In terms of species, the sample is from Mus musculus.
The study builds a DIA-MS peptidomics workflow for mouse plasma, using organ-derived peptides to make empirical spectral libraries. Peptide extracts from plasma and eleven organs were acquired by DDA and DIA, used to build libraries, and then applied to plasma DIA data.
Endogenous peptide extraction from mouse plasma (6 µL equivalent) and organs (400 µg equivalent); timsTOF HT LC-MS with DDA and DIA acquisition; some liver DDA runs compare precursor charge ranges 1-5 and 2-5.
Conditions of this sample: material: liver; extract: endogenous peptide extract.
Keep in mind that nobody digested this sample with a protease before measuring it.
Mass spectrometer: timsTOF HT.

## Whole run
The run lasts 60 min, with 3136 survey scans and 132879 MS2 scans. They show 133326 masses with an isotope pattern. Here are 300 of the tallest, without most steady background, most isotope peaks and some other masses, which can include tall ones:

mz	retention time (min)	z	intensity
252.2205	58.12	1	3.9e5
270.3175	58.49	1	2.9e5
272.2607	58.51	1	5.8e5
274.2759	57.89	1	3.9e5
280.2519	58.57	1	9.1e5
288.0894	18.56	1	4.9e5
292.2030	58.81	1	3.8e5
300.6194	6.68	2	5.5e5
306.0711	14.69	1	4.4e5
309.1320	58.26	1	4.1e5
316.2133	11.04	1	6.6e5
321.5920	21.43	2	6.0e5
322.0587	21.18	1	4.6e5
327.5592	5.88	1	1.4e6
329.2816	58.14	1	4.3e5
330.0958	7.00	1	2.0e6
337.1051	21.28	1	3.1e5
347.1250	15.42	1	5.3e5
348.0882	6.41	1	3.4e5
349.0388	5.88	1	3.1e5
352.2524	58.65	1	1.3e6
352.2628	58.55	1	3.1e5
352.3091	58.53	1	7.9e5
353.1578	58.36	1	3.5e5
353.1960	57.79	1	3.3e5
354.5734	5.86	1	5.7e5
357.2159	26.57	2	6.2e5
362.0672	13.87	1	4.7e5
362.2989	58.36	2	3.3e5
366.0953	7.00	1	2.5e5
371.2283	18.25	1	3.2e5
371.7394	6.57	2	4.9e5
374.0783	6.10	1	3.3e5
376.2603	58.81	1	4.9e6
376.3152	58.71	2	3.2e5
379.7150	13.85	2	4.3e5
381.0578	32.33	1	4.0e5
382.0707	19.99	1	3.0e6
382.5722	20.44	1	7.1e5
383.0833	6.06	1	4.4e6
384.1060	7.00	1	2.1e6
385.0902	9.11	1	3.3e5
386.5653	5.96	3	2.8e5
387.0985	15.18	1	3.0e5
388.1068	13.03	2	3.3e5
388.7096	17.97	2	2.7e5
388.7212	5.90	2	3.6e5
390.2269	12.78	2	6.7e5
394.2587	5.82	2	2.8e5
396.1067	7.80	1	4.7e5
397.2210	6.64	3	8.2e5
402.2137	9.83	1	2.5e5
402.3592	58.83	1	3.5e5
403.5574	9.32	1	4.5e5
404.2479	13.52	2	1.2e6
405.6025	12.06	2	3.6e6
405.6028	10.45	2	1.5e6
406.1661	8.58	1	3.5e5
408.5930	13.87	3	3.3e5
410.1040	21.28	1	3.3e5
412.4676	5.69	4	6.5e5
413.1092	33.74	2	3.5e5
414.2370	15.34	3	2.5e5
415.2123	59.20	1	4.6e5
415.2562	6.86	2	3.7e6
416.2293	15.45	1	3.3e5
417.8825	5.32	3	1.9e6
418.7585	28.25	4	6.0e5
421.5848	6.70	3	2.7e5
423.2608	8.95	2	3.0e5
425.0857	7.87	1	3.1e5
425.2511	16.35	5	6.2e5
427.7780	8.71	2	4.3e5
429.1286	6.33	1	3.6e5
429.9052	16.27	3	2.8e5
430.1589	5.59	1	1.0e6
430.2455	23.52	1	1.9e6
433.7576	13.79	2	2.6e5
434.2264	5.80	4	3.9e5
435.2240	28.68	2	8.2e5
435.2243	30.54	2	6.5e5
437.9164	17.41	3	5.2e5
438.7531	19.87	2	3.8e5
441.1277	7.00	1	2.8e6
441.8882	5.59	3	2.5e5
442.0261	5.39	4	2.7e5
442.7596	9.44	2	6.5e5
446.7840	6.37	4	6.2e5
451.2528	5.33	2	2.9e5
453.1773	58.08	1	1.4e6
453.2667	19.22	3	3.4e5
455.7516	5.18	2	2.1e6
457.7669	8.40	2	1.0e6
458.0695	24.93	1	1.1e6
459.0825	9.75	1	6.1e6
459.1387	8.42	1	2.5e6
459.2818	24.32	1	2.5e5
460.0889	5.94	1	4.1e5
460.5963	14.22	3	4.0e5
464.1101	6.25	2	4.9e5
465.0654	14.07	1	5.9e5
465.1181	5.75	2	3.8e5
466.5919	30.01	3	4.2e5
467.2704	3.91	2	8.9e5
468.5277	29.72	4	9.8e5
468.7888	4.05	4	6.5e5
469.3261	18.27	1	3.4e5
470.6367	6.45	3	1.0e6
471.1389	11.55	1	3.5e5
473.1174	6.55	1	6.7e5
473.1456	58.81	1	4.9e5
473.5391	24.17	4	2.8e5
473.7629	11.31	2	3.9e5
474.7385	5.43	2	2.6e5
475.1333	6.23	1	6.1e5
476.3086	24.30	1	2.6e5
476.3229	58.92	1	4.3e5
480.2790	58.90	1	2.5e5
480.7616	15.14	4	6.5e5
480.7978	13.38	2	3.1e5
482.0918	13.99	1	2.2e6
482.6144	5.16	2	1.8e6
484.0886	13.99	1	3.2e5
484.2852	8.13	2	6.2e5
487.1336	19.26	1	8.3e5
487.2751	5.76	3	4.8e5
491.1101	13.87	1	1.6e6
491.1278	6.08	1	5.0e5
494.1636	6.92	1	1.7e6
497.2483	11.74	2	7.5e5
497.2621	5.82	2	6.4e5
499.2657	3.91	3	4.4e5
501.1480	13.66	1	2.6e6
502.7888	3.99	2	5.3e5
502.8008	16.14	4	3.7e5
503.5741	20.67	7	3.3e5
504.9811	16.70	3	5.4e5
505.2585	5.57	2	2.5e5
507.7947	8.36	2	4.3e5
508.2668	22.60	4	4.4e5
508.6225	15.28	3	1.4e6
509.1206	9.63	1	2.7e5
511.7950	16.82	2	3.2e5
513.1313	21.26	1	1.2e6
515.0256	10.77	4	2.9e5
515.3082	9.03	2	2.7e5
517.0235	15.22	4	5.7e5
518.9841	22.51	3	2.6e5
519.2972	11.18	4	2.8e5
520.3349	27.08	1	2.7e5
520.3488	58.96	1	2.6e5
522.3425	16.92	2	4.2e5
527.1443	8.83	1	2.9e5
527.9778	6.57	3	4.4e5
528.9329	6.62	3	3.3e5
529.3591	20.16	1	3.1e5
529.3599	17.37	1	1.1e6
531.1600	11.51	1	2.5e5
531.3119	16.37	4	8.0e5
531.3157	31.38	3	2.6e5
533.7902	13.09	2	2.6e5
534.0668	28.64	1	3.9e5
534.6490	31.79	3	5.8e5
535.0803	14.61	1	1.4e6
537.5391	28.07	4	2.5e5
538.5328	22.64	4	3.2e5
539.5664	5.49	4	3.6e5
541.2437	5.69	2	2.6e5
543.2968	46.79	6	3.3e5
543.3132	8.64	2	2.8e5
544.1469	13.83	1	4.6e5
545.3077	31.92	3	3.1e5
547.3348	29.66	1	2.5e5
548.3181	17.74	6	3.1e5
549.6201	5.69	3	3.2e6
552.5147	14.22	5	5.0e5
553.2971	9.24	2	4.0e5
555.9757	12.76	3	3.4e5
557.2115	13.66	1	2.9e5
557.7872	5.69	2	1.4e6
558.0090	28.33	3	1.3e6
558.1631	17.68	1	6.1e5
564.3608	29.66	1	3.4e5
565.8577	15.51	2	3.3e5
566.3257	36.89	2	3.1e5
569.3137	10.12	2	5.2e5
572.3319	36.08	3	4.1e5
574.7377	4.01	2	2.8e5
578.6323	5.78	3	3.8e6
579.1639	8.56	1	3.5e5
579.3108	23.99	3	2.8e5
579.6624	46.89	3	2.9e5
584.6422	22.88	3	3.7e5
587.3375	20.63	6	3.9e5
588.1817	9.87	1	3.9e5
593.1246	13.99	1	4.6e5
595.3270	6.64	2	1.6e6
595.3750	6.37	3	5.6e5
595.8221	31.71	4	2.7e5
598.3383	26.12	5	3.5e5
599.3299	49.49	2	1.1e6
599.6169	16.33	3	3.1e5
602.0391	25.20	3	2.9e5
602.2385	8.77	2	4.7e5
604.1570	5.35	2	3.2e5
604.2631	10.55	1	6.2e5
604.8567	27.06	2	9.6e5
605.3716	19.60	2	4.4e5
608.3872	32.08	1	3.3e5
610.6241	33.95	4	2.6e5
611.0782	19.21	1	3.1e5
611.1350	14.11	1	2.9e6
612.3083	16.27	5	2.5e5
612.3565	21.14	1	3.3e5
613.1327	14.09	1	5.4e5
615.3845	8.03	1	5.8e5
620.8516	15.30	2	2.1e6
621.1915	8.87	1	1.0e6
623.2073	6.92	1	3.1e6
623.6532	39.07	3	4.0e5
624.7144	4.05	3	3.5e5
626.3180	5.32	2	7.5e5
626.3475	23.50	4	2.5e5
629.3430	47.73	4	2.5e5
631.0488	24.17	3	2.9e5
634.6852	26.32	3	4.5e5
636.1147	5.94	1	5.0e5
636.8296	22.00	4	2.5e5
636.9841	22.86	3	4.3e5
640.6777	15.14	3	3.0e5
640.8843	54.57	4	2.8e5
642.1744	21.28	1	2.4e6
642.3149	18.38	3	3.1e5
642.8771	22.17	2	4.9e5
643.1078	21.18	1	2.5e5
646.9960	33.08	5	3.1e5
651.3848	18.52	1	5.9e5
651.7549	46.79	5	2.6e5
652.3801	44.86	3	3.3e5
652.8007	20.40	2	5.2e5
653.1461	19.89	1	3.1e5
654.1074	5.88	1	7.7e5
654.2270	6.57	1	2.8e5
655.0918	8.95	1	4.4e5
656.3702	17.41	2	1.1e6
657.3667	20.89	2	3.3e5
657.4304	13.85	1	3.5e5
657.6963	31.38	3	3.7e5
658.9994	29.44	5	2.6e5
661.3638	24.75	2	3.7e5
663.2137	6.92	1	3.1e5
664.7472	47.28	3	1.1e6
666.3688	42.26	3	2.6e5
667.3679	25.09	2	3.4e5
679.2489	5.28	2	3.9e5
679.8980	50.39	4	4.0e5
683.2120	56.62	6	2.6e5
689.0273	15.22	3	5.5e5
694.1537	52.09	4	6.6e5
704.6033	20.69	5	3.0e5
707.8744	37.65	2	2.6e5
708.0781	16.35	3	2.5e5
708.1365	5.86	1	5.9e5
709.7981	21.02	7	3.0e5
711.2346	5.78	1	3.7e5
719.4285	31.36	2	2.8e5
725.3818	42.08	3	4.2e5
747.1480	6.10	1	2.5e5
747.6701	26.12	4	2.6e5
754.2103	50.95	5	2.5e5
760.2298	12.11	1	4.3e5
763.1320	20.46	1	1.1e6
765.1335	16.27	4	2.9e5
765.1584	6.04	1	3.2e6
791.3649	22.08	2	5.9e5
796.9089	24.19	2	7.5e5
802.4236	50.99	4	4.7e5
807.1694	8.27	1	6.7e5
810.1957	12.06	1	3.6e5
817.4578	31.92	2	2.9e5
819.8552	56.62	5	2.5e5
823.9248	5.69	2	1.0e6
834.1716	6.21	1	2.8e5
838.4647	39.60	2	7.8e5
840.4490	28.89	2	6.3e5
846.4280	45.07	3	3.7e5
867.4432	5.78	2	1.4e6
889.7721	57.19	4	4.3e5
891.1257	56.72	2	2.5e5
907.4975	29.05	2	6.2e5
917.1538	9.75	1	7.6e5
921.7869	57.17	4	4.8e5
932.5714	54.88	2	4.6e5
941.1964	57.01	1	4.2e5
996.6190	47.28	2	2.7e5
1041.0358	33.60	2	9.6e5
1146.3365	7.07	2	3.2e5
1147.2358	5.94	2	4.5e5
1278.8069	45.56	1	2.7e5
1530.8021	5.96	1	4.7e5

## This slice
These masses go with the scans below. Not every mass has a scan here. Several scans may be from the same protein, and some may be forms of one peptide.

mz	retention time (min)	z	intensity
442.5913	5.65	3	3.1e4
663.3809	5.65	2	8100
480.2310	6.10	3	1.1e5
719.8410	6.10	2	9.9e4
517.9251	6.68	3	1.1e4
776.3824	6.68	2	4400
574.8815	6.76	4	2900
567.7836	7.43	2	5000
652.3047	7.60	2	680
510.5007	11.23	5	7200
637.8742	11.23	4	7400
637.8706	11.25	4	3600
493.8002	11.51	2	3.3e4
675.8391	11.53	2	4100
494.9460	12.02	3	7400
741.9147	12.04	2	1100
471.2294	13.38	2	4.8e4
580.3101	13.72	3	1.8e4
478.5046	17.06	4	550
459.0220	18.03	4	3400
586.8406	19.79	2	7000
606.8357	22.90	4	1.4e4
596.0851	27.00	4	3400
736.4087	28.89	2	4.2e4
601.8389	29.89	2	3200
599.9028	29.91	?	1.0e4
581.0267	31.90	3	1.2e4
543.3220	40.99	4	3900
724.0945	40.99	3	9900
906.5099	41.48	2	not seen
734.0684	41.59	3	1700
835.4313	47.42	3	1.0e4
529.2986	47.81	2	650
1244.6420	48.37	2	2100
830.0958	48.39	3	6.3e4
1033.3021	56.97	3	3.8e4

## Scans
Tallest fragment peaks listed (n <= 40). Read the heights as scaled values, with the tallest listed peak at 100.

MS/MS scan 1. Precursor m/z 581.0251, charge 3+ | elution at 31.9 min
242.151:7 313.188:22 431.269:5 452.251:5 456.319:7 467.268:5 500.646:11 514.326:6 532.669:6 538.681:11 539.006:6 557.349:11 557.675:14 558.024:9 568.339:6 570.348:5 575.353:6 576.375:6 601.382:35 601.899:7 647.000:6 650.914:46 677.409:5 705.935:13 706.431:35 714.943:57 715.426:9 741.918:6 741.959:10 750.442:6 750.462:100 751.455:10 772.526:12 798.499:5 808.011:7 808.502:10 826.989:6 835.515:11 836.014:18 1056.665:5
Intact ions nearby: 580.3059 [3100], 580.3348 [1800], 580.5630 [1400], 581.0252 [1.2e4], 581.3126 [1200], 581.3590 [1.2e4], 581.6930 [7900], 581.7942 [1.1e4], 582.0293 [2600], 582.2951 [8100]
Interpretation: AGIAQVSVDKGLKTLLK (highly likely, 90%)
Explained peaks:
ion	m/z
b3	242.15
b4	313.19
y4-H2O	456.32
y14+++	500.65
y16+++	557.35
p-NH3+++	575.35
y11++	601.38
y12++	650.91
y13-H2O++	705.94
y13-NH3++	706.43
y13++	714.94
y14-NH3++	741.96
y14++	750.46
y7	772.53
y15-NH3++	798.50
y16++	835.52
y16++ iso1	836.01

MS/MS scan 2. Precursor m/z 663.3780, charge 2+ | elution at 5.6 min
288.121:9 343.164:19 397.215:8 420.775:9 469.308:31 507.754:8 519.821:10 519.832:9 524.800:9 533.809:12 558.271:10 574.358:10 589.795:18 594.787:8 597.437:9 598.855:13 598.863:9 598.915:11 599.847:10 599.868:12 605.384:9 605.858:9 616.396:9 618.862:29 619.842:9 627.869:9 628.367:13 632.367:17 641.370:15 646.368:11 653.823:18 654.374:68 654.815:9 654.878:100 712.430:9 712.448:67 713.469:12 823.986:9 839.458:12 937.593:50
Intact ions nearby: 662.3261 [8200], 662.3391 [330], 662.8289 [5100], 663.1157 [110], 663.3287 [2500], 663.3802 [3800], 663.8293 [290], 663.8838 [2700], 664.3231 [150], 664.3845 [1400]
Interpretation: EGTTPKPKRAAVA (almost certain, 99%)
Explained peaks:
ion	m/z
b3	288.12
y8++	420.78
y9++	469.31
y10++	519.82
b10-H2O++	524.80
b10++	533.81
y12++	598.86
b12++	618.86
p-H2O++	654.37
p-NH3++	654.88
y7	712.45
b8	839.46
y9	937.59

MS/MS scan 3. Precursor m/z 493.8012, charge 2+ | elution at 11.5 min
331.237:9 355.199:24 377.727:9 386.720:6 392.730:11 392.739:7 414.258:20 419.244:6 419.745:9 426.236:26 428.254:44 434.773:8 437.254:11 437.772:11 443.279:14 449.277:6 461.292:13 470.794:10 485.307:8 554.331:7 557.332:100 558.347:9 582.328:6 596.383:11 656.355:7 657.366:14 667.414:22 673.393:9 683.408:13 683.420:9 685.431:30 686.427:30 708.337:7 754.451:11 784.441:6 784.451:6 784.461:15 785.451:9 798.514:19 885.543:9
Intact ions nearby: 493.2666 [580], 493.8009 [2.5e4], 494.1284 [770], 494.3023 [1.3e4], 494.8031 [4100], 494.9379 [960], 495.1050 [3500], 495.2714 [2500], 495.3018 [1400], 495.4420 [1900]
Interpretation: TSLKPEKAL (almost certain, 99%)
Explained peaks:
ion	m/z
y3	331.24
int(KPE)	355.20
b7++	392.73
b8-H2O++	419.24
b8-NH3++	419.75
int(PEKA)	426.24
b8++	428.25
y8++	443.28
y5	557.33
b6	656.36
y6-H2O	667.41
y6	685.43
b7	784.46
y7	798.51
y8	885.54

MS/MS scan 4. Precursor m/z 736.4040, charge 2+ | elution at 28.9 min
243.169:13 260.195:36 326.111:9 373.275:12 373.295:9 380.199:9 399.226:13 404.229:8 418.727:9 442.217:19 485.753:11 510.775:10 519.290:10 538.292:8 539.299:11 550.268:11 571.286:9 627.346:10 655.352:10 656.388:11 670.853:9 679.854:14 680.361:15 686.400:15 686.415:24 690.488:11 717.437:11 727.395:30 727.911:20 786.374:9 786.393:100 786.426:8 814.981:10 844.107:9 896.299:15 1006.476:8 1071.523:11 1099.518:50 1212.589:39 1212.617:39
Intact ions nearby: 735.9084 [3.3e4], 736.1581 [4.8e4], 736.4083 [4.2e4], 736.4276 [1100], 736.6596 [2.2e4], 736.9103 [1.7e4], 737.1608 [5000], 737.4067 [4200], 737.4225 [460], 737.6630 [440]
Interpretation: AGLRGEAMPSELKL (highly likely, 90%)
Explained peaks:
ion	m/z
y2-NH3	243.17
y2	260.20
y3	373.28
b11++	550.27
b7	655.35
b13++	670.85
y6	686.42
p-H2O++	727.40
b8	786.39
a11	1071.52
b11	1099.52
b12	1212.62

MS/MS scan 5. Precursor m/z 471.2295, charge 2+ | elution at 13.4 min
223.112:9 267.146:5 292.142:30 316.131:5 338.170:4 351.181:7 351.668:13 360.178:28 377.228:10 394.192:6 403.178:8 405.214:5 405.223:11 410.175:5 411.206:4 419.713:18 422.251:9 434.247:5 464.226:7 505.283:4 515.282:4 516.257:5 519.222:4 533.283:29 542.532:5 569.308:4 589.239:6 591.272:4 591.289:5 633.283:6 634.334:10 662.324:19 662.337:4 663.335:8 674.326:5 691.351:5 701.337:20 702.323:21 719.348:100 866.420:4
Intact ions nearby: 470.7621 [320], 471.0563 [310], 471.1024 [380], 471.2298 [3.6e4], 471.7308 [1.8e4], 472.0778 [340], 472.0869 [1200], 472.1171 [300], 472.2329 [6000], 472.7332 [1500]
Interpretation: PGHLQEGFG (almost certain, 99%)
Explained peaks:
ion	m/z
b5++	267.15
b3	292.14
b7-NH3++	351.67
b7++	360.18
a4	377.23
y7++	394.19
b4	405.22
b5-H2O	515.28
b5-NH3	516.26
y5-H2O	519.22
b5	533.28
y6-NH3	633.28
a6	634.33
b6	662.32
a7	691.35
b7-H2O	701.34
b7-NH3	702.32
b7	719.35
b8	866.42

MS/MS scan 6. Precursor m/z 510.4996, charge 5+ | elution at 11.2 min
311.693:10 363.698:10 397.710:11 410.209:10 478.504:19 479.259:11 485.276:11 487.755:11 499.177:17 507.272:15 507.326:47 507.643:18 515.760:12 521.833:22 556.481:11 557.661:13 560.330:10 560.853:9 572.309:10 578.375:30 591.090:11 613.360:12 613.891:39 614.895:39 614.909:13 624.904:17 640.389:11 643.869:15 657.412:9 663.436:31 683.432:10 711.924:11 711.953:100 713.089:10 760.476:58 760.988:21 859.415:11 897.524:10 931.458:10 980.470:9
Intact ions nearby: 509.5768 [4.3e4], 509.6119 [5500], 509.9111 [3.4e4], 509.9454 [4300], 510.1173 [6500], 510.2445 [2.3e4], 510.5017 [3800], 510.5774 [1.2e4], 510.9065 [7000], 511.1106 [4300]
Interpretation: VADKKEETQPPVALKKEGIRRVG (highly likely, 90%)
Explained peaks:
ion	m/z
y14+++	507.33
y9++	521.83
y10++	578.38
y11++	613.89
y6-NH3	640.39
y6	657.41
y12++	663.44
y13++	711.95
y14++	760.48
y8-NH3	897.52

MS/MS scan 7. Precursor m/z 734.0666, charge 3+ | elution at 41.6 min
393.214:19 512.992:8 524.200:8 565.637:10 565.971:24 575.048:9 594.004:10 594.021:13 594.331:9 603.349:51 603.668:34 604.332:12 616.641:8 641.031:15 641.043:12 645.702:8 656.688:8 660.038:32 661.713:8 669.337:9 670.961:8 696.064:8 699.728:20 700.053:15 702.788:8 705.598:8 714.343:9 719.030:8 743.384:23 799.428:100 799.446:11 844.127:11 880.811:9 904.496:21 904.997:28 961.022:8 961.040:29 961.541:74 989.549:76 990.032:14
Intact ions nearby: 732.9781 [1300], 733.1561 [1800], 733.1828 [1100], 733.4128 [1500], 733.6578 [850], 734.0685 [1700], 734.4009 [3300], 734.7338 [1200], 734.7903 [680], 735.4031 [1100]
Interpretation: SKQQTVRLSDGHFIPILGFG (highly likely, 90%)
Explained peaks:
ion	m/z
y4	393.21
y6	603.35
b14++	799.43
b16++	904.50
b16++ iso1	905.00
b17++	961.04
b18++	989.55

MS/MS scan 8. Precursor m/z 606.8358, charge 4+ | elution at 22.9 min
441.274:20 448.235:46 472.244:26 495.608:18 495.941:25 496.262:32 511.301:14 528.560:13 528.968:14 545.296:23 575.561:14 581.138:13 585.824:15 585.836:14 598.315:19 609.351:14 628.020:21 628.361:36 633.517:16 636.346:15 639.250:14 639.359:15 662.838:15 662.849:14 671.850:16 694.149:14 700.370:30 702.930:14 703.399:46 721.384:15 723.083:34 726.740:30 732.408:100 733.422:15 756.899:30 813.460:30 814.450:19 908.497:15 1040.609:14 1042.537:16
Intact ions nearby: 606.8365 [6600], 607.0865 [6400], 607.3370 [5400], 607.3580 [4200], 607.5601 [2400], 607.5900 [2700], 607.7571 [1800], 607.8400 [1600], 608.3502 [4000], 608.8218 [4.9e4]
Interpretation: TRTHINYGVKGDVAVIRINSPN (almost certain, 99%)
Explained peaks:
ion	m/z
b12+++	448.24
b8++	472.24
b4	496.26
b10++	585.82
b5	609.35
b12-H2O++	662.84
b12++	671.85
y6	700.37
b19+++	703.40
b13++	721.38
b20+++	732.41
b14++	756.90
y7	813.46
y17++	908.50
b9	1042.54

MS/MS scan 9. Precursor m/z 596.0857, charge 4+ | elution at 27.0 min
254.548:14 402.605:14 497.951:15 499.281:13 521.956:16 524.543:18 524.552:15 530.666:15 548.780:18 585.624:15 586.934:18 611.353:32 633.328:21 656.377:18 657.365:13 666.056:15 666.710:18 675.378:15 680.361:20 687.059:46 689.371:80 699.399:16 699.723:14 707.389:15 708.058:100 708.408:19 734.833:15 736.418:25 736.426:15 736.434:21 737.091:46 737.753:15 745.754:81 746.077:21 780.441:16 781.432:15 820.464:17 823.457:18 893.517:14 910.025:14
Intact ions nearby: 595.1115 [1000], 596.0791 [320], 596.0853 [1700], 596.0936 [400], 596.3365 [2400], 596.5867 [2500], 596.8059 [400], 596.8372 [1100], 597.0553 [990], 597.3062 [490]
Interpretation: SM[Oxidation]AKKYNRTPALIALRYQLQ (highly likely, 90%)
Explained peaks:
ion	m/z
b9++	548.78
b12-H2O++	680.36
b12++	689.37
y5	707.39
b18+++	708.06
b19+++	745.75
b14++	781.43
y6	820.46

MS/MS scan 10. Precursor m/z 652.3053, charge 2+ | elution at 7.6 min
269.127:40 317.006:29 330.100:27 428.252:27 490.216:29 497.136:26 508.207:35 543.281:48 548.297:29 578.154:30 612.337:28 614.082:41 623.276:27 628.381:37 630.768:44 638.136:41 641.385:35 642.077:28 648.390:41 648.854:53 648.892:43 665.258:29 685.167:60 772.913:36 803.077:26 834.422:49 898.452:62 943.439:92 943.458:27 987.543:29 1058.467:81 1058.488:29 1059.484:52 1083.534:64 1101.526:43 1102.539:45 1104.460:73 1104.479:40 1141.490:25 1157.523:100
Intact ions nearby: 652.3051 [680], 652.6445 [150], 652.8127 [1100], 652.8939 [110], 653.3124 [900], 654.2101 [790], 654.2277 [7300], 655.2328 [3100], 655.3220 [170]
Interpretation: AKPEVSSDEDVQ (almost certain, 99%)
Explained peaks:
ion	m/z
y4	490.22
b6	612.34
b9	943.44
b10	1058.47

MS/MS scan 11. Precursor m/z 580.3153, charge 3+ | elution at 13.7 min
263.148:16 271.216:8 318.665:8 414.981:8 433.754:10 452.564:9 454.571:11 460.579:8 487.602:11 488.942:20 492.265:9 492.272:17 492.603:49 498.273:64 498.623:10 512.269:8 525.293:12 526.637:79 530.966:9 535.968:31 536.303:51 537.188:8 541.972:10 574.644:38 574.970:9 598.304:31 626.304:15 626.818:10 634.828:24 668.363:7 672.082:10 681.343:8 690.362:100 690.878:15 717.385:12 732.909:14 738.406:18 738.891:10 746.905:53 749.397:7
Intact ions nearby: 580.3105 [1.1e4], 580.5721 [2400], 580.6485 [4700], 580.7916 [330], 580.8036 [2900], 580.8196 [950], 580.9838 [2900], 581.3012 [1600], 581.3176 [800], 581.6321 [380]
Interpretation: RRPDQQLQGDGKLID (highly likely, 90%)
Explained peaks:
ion	m/z
b4++	263.15
b5-NH3++	318.67
b4	525.29
p-NH3+++	574.64
b11++	626.30
b12-H2O++	681.34
b12++	690.36
y7	717.39
b13++	746.91

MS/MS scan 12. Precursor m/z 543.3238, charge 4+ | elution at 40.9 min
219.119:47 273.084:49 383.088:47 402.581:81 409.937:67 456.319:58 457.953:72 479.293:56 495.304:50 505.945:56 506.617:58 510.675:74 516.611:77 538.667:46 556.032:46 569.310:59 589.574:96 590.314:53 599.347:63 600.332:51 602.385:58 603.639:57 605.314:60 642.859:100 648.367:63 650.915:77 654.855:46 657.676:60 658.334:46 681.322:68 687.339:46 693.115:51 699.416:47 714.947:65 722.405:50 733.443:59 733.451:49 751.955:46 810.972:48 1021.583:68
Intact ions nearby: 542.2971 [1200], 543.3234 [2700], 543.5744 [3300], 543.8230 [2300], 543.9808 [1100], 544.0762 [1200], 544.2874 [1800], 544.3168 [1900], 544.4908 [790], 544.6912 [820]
Interpretation: AGLMGAGIAQVSVDKGLKTLLK (about even, 60%)
Explained peaks:
ion	m/z
y4-H2O	456.32
y12++	650.92
y13++	714.95

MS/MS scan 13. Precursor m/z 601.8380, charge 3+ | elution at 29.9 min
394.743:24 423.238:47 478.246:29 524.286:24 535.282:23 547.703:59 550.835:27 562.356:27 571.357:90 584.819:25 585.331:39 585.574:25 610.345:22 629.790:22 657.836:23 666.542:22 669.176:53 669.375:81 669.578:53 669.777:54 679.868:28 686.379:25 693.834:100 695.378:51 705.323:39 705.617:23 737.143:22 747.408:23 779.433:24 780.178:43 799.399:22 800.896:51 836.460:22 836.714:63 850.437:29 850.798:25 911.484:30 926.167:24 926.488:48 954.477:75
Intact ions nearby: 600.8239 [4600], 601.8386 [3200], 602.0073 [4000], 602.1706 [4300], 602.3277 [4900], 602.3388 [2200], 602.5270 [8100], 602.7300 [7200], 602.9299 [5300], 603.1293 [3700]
Interpretation: no reliable match

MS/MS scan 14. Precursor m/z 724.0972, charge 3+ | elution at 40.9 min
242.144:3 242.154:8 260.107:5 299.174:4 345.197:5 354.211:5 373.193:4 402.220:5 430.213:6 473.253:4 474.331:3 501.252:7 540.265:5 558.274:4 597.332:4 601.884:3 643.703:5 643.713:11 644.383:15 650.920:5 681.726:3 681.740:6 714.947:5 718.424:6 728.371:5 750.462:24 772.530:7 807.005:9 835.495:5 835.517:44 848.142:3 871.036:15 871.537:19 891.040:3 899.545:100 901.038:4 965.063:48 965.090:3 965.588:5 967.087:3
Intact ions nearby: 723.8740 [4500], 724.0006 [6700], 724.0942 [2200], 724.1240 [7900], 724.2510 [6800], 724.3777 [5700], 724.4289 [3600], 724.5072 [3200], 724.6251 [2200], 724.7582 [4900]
Against scan 1, this peptide measures about 429.22 Da heavier. Shared peaks include scan 1's b3, y7, y12++, y13++, y14++ and y16++. Shifted by that mass, divided by the ion's charge: scan 1's y14+++ to 643.71 (y19+++ here).
Interpretation: AGLMGAGIAQVSVDKGLKTLLK (almost certain, 99%)
Explained peaks:
ion	m/z
b3	242.15
int(MGA)	260.11
int(AQV)	299.17
a4	345.20
b4	373.19
a5	402.22
b5	430.21
a6	473.25
y4	474.33
b6	501.25
b7-H2O	540.27
b7	558.27
y19+++	643.71
y12++	650.92
y13++	714.95
p-NH3+++	718.42
y14++	750.46
y7	772.53
y15++	807.01
y16++	835.52
y17++	871.04
y17++ iso1	871.54
y18-NH3++	891.04
y18++	899.55
y19++	965.06

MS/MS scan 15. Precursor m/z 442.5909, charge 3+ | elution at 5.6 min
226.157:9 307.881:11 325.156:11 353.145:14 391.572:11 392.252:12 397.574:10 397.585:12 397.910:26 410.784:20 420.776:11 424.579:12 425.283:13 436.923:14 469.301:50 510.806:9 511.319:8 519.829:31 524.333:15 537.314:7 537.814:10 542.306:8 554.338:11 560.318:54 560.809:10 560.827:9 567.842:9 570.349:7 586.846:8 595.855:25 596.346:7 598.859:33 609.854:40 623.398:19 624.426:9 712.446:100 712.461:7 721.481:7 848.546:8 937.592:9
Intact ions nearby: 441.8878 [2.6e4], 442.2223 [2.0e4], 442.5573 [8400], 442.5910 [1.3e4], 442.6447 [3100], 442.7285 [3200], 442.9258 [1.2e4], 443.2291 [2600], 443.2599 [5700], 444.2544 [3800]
The same neutral mass as scan 2, in a different charge state and at about the same time. The peaks in common include scan 2's y7, y8++, y9, y9++, y10++ and y12++.
Interpretation: EGTTPKPKRAAVA (almost certain, 99%)
Explained peaks:
ion	m/z
int(PK)	226.16
y8++	420.78
y9++	469.30
y10++	519.83
int(PKRAA)	524.33
b11-H2O++	560.32
b11-NH3++	560.81
y11++	570.35
y12++	598.86
b12-H2O++	609.85
int(PKRAAV)	623.40
y7	712.45
y9	937.59

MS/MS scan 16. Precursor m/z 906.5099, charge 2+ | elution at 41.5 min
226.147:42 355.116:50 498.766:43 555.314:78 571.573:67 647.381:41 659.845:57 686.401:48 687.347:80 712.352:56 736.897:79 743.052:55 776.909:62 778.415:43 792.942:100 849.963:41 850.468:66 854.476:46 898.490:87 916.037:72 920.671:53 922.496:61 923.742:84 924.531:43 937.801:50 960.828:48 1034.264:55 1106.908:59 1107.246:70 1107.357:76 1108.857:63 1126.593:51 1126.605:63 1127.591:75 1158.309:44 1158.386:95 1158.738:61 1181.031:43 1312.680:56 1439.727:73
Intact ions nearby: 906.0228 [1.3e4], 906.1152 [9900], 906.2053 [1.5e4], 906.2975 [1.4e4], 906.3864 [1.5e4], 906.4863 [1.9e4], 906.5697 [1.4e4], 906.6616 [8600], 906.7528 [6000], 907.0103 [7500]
Against scan 4, the neutral mass is about 340.21 Da heavier. The peaks in common include scan 4's y6. Moved by the same mass: that scan's b8 to 1126.61 (b11 here), b11 to 1439.73 (b14 here).
Interpretation: NLLAGLRGEAMPSELKL (highly likely, 90%)
Explained peaks:
ion	m/z
y6	686.40
b15++	776.91
y15++	792.94
b9	924.53
b11	1126.61
b14	1439.73

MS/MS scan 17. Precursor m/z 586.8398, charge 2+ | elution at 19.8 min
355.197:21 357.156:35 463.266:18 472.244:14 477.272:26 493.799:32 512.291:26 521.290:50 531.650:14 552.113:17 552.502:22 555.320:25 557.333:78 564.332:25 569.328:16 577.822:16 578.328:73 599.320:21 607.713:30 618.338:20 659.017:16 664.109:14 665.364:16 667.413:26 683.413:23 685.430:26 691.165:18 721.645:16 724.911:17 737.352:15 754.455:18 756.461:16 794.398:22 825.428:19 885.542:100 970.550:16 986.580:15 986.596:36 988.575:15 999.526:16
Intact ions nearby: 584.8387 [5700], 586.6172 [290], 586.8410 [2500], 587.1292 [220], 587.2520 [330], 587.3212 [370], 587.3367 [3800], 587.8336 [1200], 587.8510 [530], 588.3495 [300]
Compared with scan 3, this peptide measures about 186.08 Da heavier. Recurring here: that scan's y5, y6 and y8. Shifted by that mass, divided by the ion's charge: scan 3's b7 to 970.55 (b8 here), b8++ to 521.29 (b9++ here).
Interpretation: WTSLKPEKAL (almost certain, 99%)
Explained peaks:
ion	m/z
b3-H2O	357.16
y9++	493.80
b9-H2O++	512.29
b9++	521.29
y5	557.33
p-H2O++	577.82
p-NH3++	578.33
b5-NH3	599.32
y6-H2O	667.41
y6	685.43
b7-NH3	825.43
y8	885.54
b8	970.55
y9	986.60

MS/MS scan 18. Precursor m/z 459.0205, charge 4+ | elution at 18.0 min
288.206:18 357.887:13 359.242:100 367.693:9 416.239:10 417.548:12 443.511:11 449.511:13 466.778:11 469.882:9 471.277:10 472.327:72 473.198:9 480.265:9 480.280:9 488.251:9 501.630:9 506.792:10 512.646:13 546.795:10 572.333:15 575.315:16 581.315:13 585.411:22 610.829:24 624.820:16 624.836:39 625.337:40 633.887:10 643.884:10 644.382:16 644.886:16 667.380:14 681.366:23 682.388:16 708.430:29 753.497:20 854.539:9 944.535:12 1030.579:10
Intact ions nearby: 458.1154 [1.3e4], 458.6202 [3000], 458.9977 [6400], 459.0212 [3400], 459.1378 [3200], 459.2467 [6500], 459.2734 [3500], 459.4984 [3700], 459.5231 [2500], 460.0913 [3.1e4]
Interpretation: SMAKKYNRTPALIALR (almost certain, 99%)
Explained peaks:
ion	m/z
y2	288.21
y3	359.24
y4	472.33
y5	585.41
b11++	624.84
b11++ iso1	625.34
y11++	644.38
y11++ iso1	644.89
b12++	681.37
y12++	708.43
y7	753.50
y8	854.54

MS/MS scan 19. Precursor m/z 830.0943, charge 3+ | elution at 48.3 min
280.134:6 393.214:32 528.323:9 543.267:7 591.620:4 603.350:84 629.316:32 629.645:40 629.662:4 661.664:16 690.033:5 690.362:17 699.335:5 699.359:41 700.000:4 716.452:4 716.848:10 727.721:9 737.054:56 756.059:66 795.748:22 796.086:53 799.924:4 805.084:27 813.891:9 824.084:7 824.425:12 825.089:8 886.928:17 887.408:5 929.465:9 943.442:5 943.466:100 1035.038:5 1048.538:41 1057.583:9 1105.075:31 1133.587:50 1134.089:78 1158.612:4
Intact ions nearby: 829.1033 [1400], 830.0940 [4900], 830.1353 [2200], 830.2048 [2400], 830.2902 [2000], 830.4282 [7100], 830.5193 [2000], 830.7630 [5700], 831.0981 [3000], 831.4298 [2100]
Compared with scan 7, the neutral mass is about 288.08 Da heavier. The peaks in common include that scan's y4 and y6. Moved by the same mass, divided by the ion's charge: that scan's b14++ to 943.47 (b16++ here), b16++ to 1048.54 (b18++ here), b17++ to 1105.08 (b19++ here), b18++ to 1133.59 (b20++ here).
Interpretation: [Acetyl]-MDSKQQTVRLSDGHFIPILGFG (highly likely, 90%)
Explained peaks:
ion	m/z
y3	280.13
y4	393.21
int(PILGF)	528.32
y6	603.35
p-H2O+++	824.08
p-NH3+++	824.43
b15++	886.93
b16++	943.47
b18++	1048.54
y10	1057.58
b19++	1105.08
b20++	1133.59
b20++ iso1	1134.09

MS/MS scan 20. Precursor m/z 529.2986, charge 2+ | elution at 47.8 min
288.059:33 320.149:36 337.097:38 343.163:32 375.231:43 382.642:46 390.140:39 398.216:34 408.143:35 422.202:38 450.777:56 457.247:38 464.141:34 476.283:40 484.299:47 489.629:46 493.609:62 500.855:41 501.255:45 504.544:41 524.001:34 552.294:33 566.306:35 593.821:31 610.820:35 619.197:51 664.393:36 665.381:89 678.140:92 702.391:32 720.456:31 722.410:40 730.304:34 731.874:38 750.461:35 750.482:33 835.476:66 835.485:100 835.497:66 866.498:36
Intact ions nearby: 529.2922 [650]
Interpretation: GHFIPILGFG (about even, 45%)
Explained peaks:
ion	m/z
b5	552.29
b6	665.38
b8	835.49

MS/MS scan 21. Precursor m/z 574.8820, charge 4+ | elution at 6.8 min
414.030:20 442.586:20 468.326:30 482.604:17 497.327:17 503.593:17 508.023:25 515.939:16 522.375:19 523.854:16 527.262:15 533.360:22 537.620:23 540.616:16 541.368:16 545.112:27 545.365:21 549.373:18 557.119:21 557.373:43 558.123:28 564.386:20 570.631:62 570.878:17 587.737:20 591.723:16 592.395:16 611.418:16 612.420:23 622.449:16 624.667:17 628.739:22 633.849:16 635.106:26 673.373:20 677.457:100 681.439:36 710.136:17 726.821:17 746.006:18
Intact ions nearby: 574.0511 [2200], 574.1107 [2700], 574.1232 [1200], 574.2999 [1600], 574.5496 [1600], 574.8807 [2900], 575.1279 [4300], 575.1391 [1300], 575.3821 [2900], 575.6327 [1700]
Interpretation: APVKKLVAKGGKKKKQVLKFT (highly likely, 90%)
Explained peaks:
ion	m/z
b9++	468.33
y13+++	497.33
y20++++	557.12
y20++++ iso1	557.37
p-NH3++++	570.63
p-NH3++++ iso1	570.88
y16+++	591.72
b19+++	677.46
y12++	681.44
y19+++	710.14

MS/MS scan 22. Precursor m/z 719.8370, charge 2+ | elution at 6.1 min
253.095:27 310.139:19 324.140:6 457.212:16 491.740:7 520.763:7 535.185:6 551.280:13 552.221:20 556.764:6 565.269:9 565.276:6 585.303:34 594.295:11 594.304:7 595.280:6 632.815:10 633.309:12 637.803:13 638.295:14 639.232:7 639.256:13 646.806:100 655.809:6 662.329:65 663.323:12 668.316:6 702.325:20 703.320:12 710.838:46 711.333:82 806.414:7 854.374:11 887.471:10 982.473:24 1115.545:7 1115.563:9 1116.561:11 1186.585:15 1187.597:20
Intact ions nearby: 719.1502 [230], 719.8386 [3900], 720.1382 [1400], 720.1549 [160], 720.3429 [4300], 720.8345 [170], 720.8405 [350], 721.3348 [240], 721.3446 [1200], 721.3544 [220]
Interpretation: DHANNSSKKFYQ (almost certain, 99%)
Explained peaks:
ion	m/z
b2	253.10
y2	310.14
y3	457.21
b9++	491.74
b5-NH3	535.19
b5	552.22
b10-NH3++	556.76
b10++	565.28
y4	585.30
b11-H2O++	637.80
b11-NH3++	638.30
b6	639.26
b11++	646.81
y11++	662.33
p-H2O++	710.84
p-NH3++	711.33
b8	854.37
y7	887.47
b9	982.47
y9	1115.55
y10	1186.59
y10 iso1	1187.60

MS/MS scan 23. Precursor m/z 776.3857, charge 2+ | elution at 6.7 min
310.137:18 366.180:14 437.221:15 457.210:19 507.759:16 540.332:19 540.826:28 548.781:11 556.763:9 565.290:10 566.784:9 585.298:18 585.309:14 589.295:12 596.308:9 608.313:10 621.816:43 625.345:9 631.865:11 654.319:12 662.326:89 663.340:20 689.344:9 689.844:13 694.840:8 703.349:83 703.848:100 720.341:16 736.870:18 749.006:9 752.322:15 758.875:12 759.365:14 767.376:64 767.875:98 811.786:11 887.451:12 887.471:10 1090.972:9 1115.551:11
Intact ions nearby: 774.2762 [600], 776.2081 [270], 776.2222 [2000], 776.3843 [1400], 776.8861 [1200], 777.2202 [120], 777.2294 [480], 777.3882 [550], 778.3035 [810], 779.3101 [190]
Against scan 22, the neutral mass is about 113.10 Da heavier. Recurring here: that scan's y2, y3, y4, y7, y9 and y11++. Moved by the same mass, divided by the ion's charge: scan 22's b10++ to 621.82 (b11++ here), b11++ to 703.35 (b12++ here).
Interpretation: LDHANNSSKKFYQ (almost certain, 99%)
Explained peaks:
ion	m/z
y2	310.14
b3	366.18
b4	437.22
y3	457.21
y4	585.30
b11++	621.82
y11++	662.33
b12-NH3++	694.84
b12++	703.35
b12++ iso1	703.85
b7	752.32
p-H2O++	767.38
p-NH3++	767.88
y7	887.47
y9	1115.55

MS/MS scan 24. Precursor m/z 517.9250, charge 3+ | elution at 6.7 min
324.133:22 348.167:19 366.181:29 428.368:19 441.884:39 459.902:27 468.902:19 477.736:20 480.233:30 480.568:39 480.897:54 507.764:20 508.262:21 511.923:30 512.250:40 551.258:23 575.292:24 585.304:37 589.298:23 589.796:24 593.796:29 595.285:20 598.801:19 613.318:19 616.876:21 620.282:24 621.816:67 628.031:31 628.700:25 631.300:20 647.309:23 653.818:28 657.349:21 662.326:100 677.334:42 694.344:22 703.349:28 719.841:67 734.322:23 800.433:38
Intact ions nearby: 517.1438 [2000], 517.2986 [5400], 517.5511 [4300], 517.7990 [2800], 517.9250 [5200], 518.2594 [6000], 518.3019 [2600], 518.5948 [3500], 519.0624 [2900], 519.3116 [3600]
The same neutral mass as scan 23, at another charge and at about the same time. Recurring here: that scan's b3, b11++, b12++, y4 and y11++.
Interpretation: LDHANNSSKKFYQ (almost certain, 99%)
Explained peaks:
ion	m/z
int(DHA)	324.13
b3-H2O	348.17
b3	366.18
y11+++	441.88
y12+++	480.23
y12+++ iso1	480.57
p-H2O+++	511.92
p-NH3+++	512.25
b5	551.26
y4	585.30
y10++	593.80
b11++	621.82
y11-NH3++	653.82
y11++	662.33
b12-H2O++	694.34
b12++	703.35
y12++	719.84
b7-H2O	734.32
y6	800.43

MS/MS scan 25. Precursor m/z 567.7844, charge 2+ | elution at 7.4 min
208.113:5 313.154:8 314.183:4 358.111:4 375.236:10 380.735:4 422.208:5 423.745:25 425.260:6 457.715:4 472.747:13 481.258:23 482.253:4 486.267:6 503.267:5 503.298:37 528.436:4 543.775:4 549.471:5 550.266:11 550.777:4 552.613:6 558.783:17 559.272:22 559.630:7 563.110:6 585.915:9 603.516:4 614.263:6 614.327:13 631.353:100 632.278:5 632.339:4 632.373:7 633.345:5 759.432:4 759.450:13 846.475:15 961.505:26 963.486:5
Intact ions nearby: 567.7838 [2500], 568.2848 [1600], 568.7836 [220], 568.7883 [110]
Interpretation: [Acetyl]-MDSKQQTVR (almost certain, 99%)
Explained peaks:
ion	m/z
b3-H2O	358.11
y3	375.24
y7++	423.75
y8-NH3++	472.75
y8++	481.26
y4-NH3	486.27
y4	503.30
p-H2O++	558.78
p-NH3++	559.27
b5-H2O	614.26
y5-NH3	614.33
y5	631.35
b5	632.28
y6	759.45
y7	846.48
y8	961.51

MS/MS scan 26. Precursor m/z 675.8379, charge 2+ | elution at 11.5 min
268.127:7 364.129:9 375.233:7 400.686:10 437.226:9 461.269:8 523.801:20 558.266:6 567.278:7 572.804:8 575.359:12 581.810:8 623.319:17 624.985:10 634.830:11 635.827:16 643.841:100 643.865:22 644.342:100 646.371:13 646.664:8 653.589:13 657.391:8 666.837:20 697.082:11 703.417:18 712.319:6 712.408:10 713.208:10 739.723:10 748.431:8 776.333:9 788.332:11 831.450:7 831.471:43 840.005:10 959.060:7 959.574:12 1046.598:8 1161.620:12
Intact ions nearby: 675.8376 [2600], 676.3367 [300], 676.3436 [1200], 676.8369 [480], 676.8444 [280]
Interpretation: [Acetyl]-M[Oxidation]DSKQQTVRLS (almost certain, 99%)
Explained peaks:
ion	m/z
y3	375.23
y9++	523.80
b9-NH3++	558.27
y10-NH3++	572.80
y5	575.36
b10++	623.32
p-CH4SO++	643.84
p-CH4SO++ iso1	644.34
p-H2O++	666.84
y6	703.42
b6	776.33
y7	831.47
y8	959.57
y9	1046.60
y10	1161.62

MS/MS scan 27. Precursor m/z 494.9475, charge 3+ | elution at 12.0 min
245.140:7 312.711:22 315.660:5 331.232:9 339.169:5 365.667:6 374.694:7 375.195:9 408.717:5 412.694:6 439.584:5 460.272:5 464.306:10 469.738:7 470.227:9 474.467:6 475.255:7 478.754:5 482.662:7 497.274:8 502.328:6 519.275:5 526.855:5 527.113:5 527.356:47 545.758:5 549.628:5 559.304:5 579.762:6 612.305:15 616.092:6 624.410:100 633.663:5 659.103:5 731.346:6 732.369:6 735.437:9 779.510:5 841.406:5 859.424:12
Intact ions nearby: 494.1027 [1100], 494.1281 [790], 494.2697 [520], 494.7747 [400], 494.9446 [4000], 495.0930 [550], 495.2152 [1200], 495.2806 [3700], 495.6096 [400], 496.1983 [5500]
Interpretation: DKKEETQPPVALK (almost certain, 99%)
Explained peaks:
ion	m/z
y6++	312.71
b5++	315.66
y3	331.23
b8-H2O++	469.74
b8-NH3++	470.23
y5	527.36
b11++	612.31
y6	624.41
b6	731.35
y7-NH3	735.44
b7-H2O	841.41
b7	859.42

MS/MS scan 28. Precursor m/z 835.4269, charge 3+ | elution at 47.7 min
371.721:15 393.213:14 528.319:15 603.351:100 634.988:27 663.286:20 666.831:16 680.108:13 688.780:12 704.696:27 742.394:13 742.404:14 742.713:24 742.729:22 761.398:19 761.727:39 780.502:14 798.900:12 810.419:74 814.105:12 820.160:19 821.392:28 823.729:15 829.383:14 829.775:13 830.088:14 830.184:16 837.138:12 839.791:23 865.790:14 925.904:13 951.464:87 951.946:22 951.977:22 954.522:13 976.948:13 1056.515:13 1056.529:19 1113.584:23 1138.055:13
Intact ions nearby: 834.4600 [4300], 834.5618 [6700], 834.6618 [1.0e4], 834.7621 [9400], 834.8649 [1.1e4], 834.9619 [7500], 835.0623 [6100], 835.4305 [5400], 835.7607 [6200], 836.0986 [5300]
Relative to scan 19, this peptide measures about 16.00 Da heavier. Recurring here: scan 19's y4 and y6. Shifted by that mass, divided by the ion's charge: scan 19's b16++ to 951.46, b18++ to 1056.53.
Interpretation: [Acetyl]-M[Oxidation]DSKQQTVRLSDGHFIPILGFG (about even, 60%)
Explained peaks:
ion	m/z
y4	393.21
int(PILGF)	528.32
y6	603.35
b11++	666.83
b14++	821.39
b16++	951.46
b18++	1056.53

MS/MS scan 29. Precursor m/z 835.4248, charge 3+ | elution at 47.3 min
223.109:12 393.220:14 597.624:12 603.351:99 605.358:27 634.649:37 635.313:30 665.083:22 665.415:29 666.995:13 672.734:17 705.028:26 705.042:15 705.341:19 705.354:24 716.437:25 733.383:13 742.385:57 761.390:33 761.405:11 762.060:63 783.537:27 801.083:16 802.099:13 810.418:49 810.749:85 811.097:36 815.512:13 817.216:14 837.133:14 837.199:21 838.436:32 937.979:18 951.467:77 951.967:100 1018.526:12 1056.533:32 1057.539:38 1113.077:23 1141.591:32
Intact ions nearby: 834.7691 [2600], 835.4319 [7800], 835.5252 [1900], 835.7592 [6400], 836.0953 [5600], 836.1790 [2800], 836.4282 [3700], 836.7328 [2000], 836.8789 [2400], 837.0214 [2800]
Against scan 19, this peptide measures about 15.99 Da heavier. The peaks in common include scan 19's y4 and y6. Shifted by that mass, divided by the ion's charge: scan 19's b16++ to 951.47, b18++ to 1056.53, b19++ to 1113.08, b20++ to 1141.59.
Interpretation: [Acetyl]-M[Oxidation]DSKQQTVRLSDGHFIPILGFG (about even, 60%)
Explained peaks:
ion	m/z
y2	223.11
y4	393.22
y6	603.35
y7	716.44
b16++	951.47
b16++ iso1	951.97
b18++	1056.53
b19++	1113.08
b20++	1141.59

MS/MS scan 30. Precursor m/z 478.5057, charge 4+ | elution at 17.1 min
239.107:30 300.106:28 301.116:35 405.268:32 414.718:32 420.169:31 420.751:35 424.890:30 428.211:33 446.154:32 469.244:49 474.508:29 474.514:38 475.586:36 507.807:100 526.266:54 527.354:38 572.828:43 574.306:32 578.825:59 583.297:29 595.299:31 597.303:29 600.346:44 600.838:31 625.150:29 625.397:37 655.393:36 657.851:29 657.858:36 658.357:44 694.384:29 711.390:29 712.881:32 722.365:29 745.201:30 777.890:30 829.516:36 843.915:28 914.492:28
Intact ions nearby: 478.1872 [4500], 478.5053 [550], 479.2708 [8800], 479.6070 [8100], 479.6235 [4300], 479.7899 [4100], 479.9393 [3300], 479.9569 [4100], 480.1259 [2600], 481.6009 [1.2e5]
Interpretation: KPNEGADGQWKKGFVLH (highly likely, 90%)
Explained peaks:
ion	m/z
int(NEG)	301.12
b4	469.24
y8++	507.81
b5	526.27
b6	597.30
y10++	600.35
y11++	657.85
y11++ iso1	658.36
y13-H2O++	712.88
y14-NH3++	777.89

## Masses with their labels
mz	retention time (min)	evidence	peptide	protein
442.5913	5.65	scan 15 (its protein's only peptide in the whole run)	EGTTPKPKRAAVA	Rpl37 (rests on one peptide)
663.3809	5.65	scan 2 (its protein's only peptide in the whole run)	EGTTPKPKRAAVA	Rpl37 (rests on one peptide)
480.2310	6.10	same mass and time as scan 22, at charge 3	DHANNSSKKFYQ	Hadha
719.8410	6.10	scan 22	DHANNSSKKFYQ	Hadha
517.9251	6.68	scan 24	LDHANNSSKKFYQ	Hadha
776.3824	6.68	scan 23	LDHANNSSKKFYQ	Hadha
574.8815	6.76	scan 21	APVKKLVAKGGKKKKQVLKFT	Rpl22
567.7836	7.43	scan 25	[Acetyl]-MDSKQQTVR	Akr1c6
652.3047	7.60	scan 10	AKPEVSSDEDVQ	Hadha
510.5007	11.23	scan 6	VADKKEETQPPVALKKEGIRRVG	Serbp1
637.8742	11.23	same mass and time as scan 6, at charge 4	VADKKEETQPPVALKKEGIRRVG	Serbp1
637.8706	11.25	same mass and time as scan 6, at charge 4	VADKKEETQPPVALKKEGIRRVG	Serbp1
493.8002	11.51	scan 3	TSLKPEKAL	Rdh9
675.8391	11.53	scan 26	[Acetyl]-M[Oxidation]DSKQQTVRLS	Akr1c6
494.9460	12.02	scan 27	DKKEETQPPVALK	Serbp1
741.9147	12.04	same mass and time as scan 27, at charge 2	DKKEETQPPVALK	Serbp1
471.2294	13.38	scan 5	PGHLQEGFG	Serbp1
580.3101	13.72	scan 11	RRPDQQLQGDGKLID	Serbp1
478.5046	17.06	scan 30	KPNEGADGQWKKGFVLH	Serbp1
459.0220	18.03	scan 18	SMAKKYNRTPALIALR	Akr1c6 (or a close relative)
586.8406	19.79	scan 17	WTSLKPEKAL	Rdh9
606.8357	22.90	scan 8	TRTHINYGVKGDVAVIRINSPN	Hadha
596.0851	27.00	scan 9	SM[Oxidation]AKKYNRTPALIALRYQLQ	Akr1c6 (or a close relative)
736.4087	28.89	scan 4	AGLRGEAMPSELKL	Grhpr
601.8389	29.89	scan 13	unlabelled	-
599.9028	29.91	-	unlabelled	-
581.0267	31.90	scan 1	AGIAQVSVDKGLKTLLK	Hadha
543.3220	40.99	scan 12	AGLMGAGIAQVSVDKGLKTLLK (uncertain)	Hadha, if the peptide is right
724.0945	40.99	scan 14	AGLMGAGIAQVSVDKGLKTLLK	Hadha
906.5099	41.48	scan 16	NLLAGLRGEAMPSELKL	Grhpr
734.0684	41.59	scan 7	SKQQTVRLSDGHFIPILGFG	Akr1c6
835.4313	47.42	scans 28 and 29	[Acetyl]-M[Oxidation]DSKQQTVRLSDGHFIPILGFG (uncertain)	Akr1c6, if the peptide is right
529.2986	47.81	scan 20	GHFIPILGFG (only a guess)	Akr1c6, if the peptide is right
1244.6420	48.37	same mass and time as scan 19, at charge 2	[Acetyl]-MDSKQQTVRLSDGHFIPILGFG	Akr1c6
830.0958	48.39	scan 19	[Acetyl]-MDSKQQTVRLSDGHFIPILGFG	Akr1c6
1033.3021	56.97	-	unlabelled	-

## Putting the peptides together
- Scans 1, 8, 10, 14, 22, 23 and 24: 6 peptides of Trifunctional enzyme subunit alpha, mitochondrial (Hadha, Q8BMS1). These scans cover residues 37-58, 369-390, 663-674 and 751-763 of its 763 residues. Scan 12 may belong here too.
- Scans 3 and 17: 2 peptides of Cis-retinol/androgen dehydrogenase type 3 (Rdh9, Q8K5C8). These scans cover residues 308-317 of its 317 residues.
- Scans 4 and 16: 2 peptides of Glyoxylate reductase/hydroxypyruvate reductase (Grhpr, Q91Z53). These scans cover residues 312-328 of its 328 residues.
- Scans 5, 6, 11, 27 and 30: 5 peptides of SERPINE1 mRNA-binding protein 1 (Serbp1, Q9CY58). These scans cover residues 2-10, 88-125 and 309-325 of its 407 residues.
- Scans 7, 9, 18, 19, 25 and 26: 6 peptides of Estradiol 17 beta-dehydrogenase 5 (Akr1c6, P70694). These scans cover residues 1-22 and 243-262 of its 323 residues. 2 of the peptides could also come from a close relative. Scans 20, 28 and 29 may belong here too.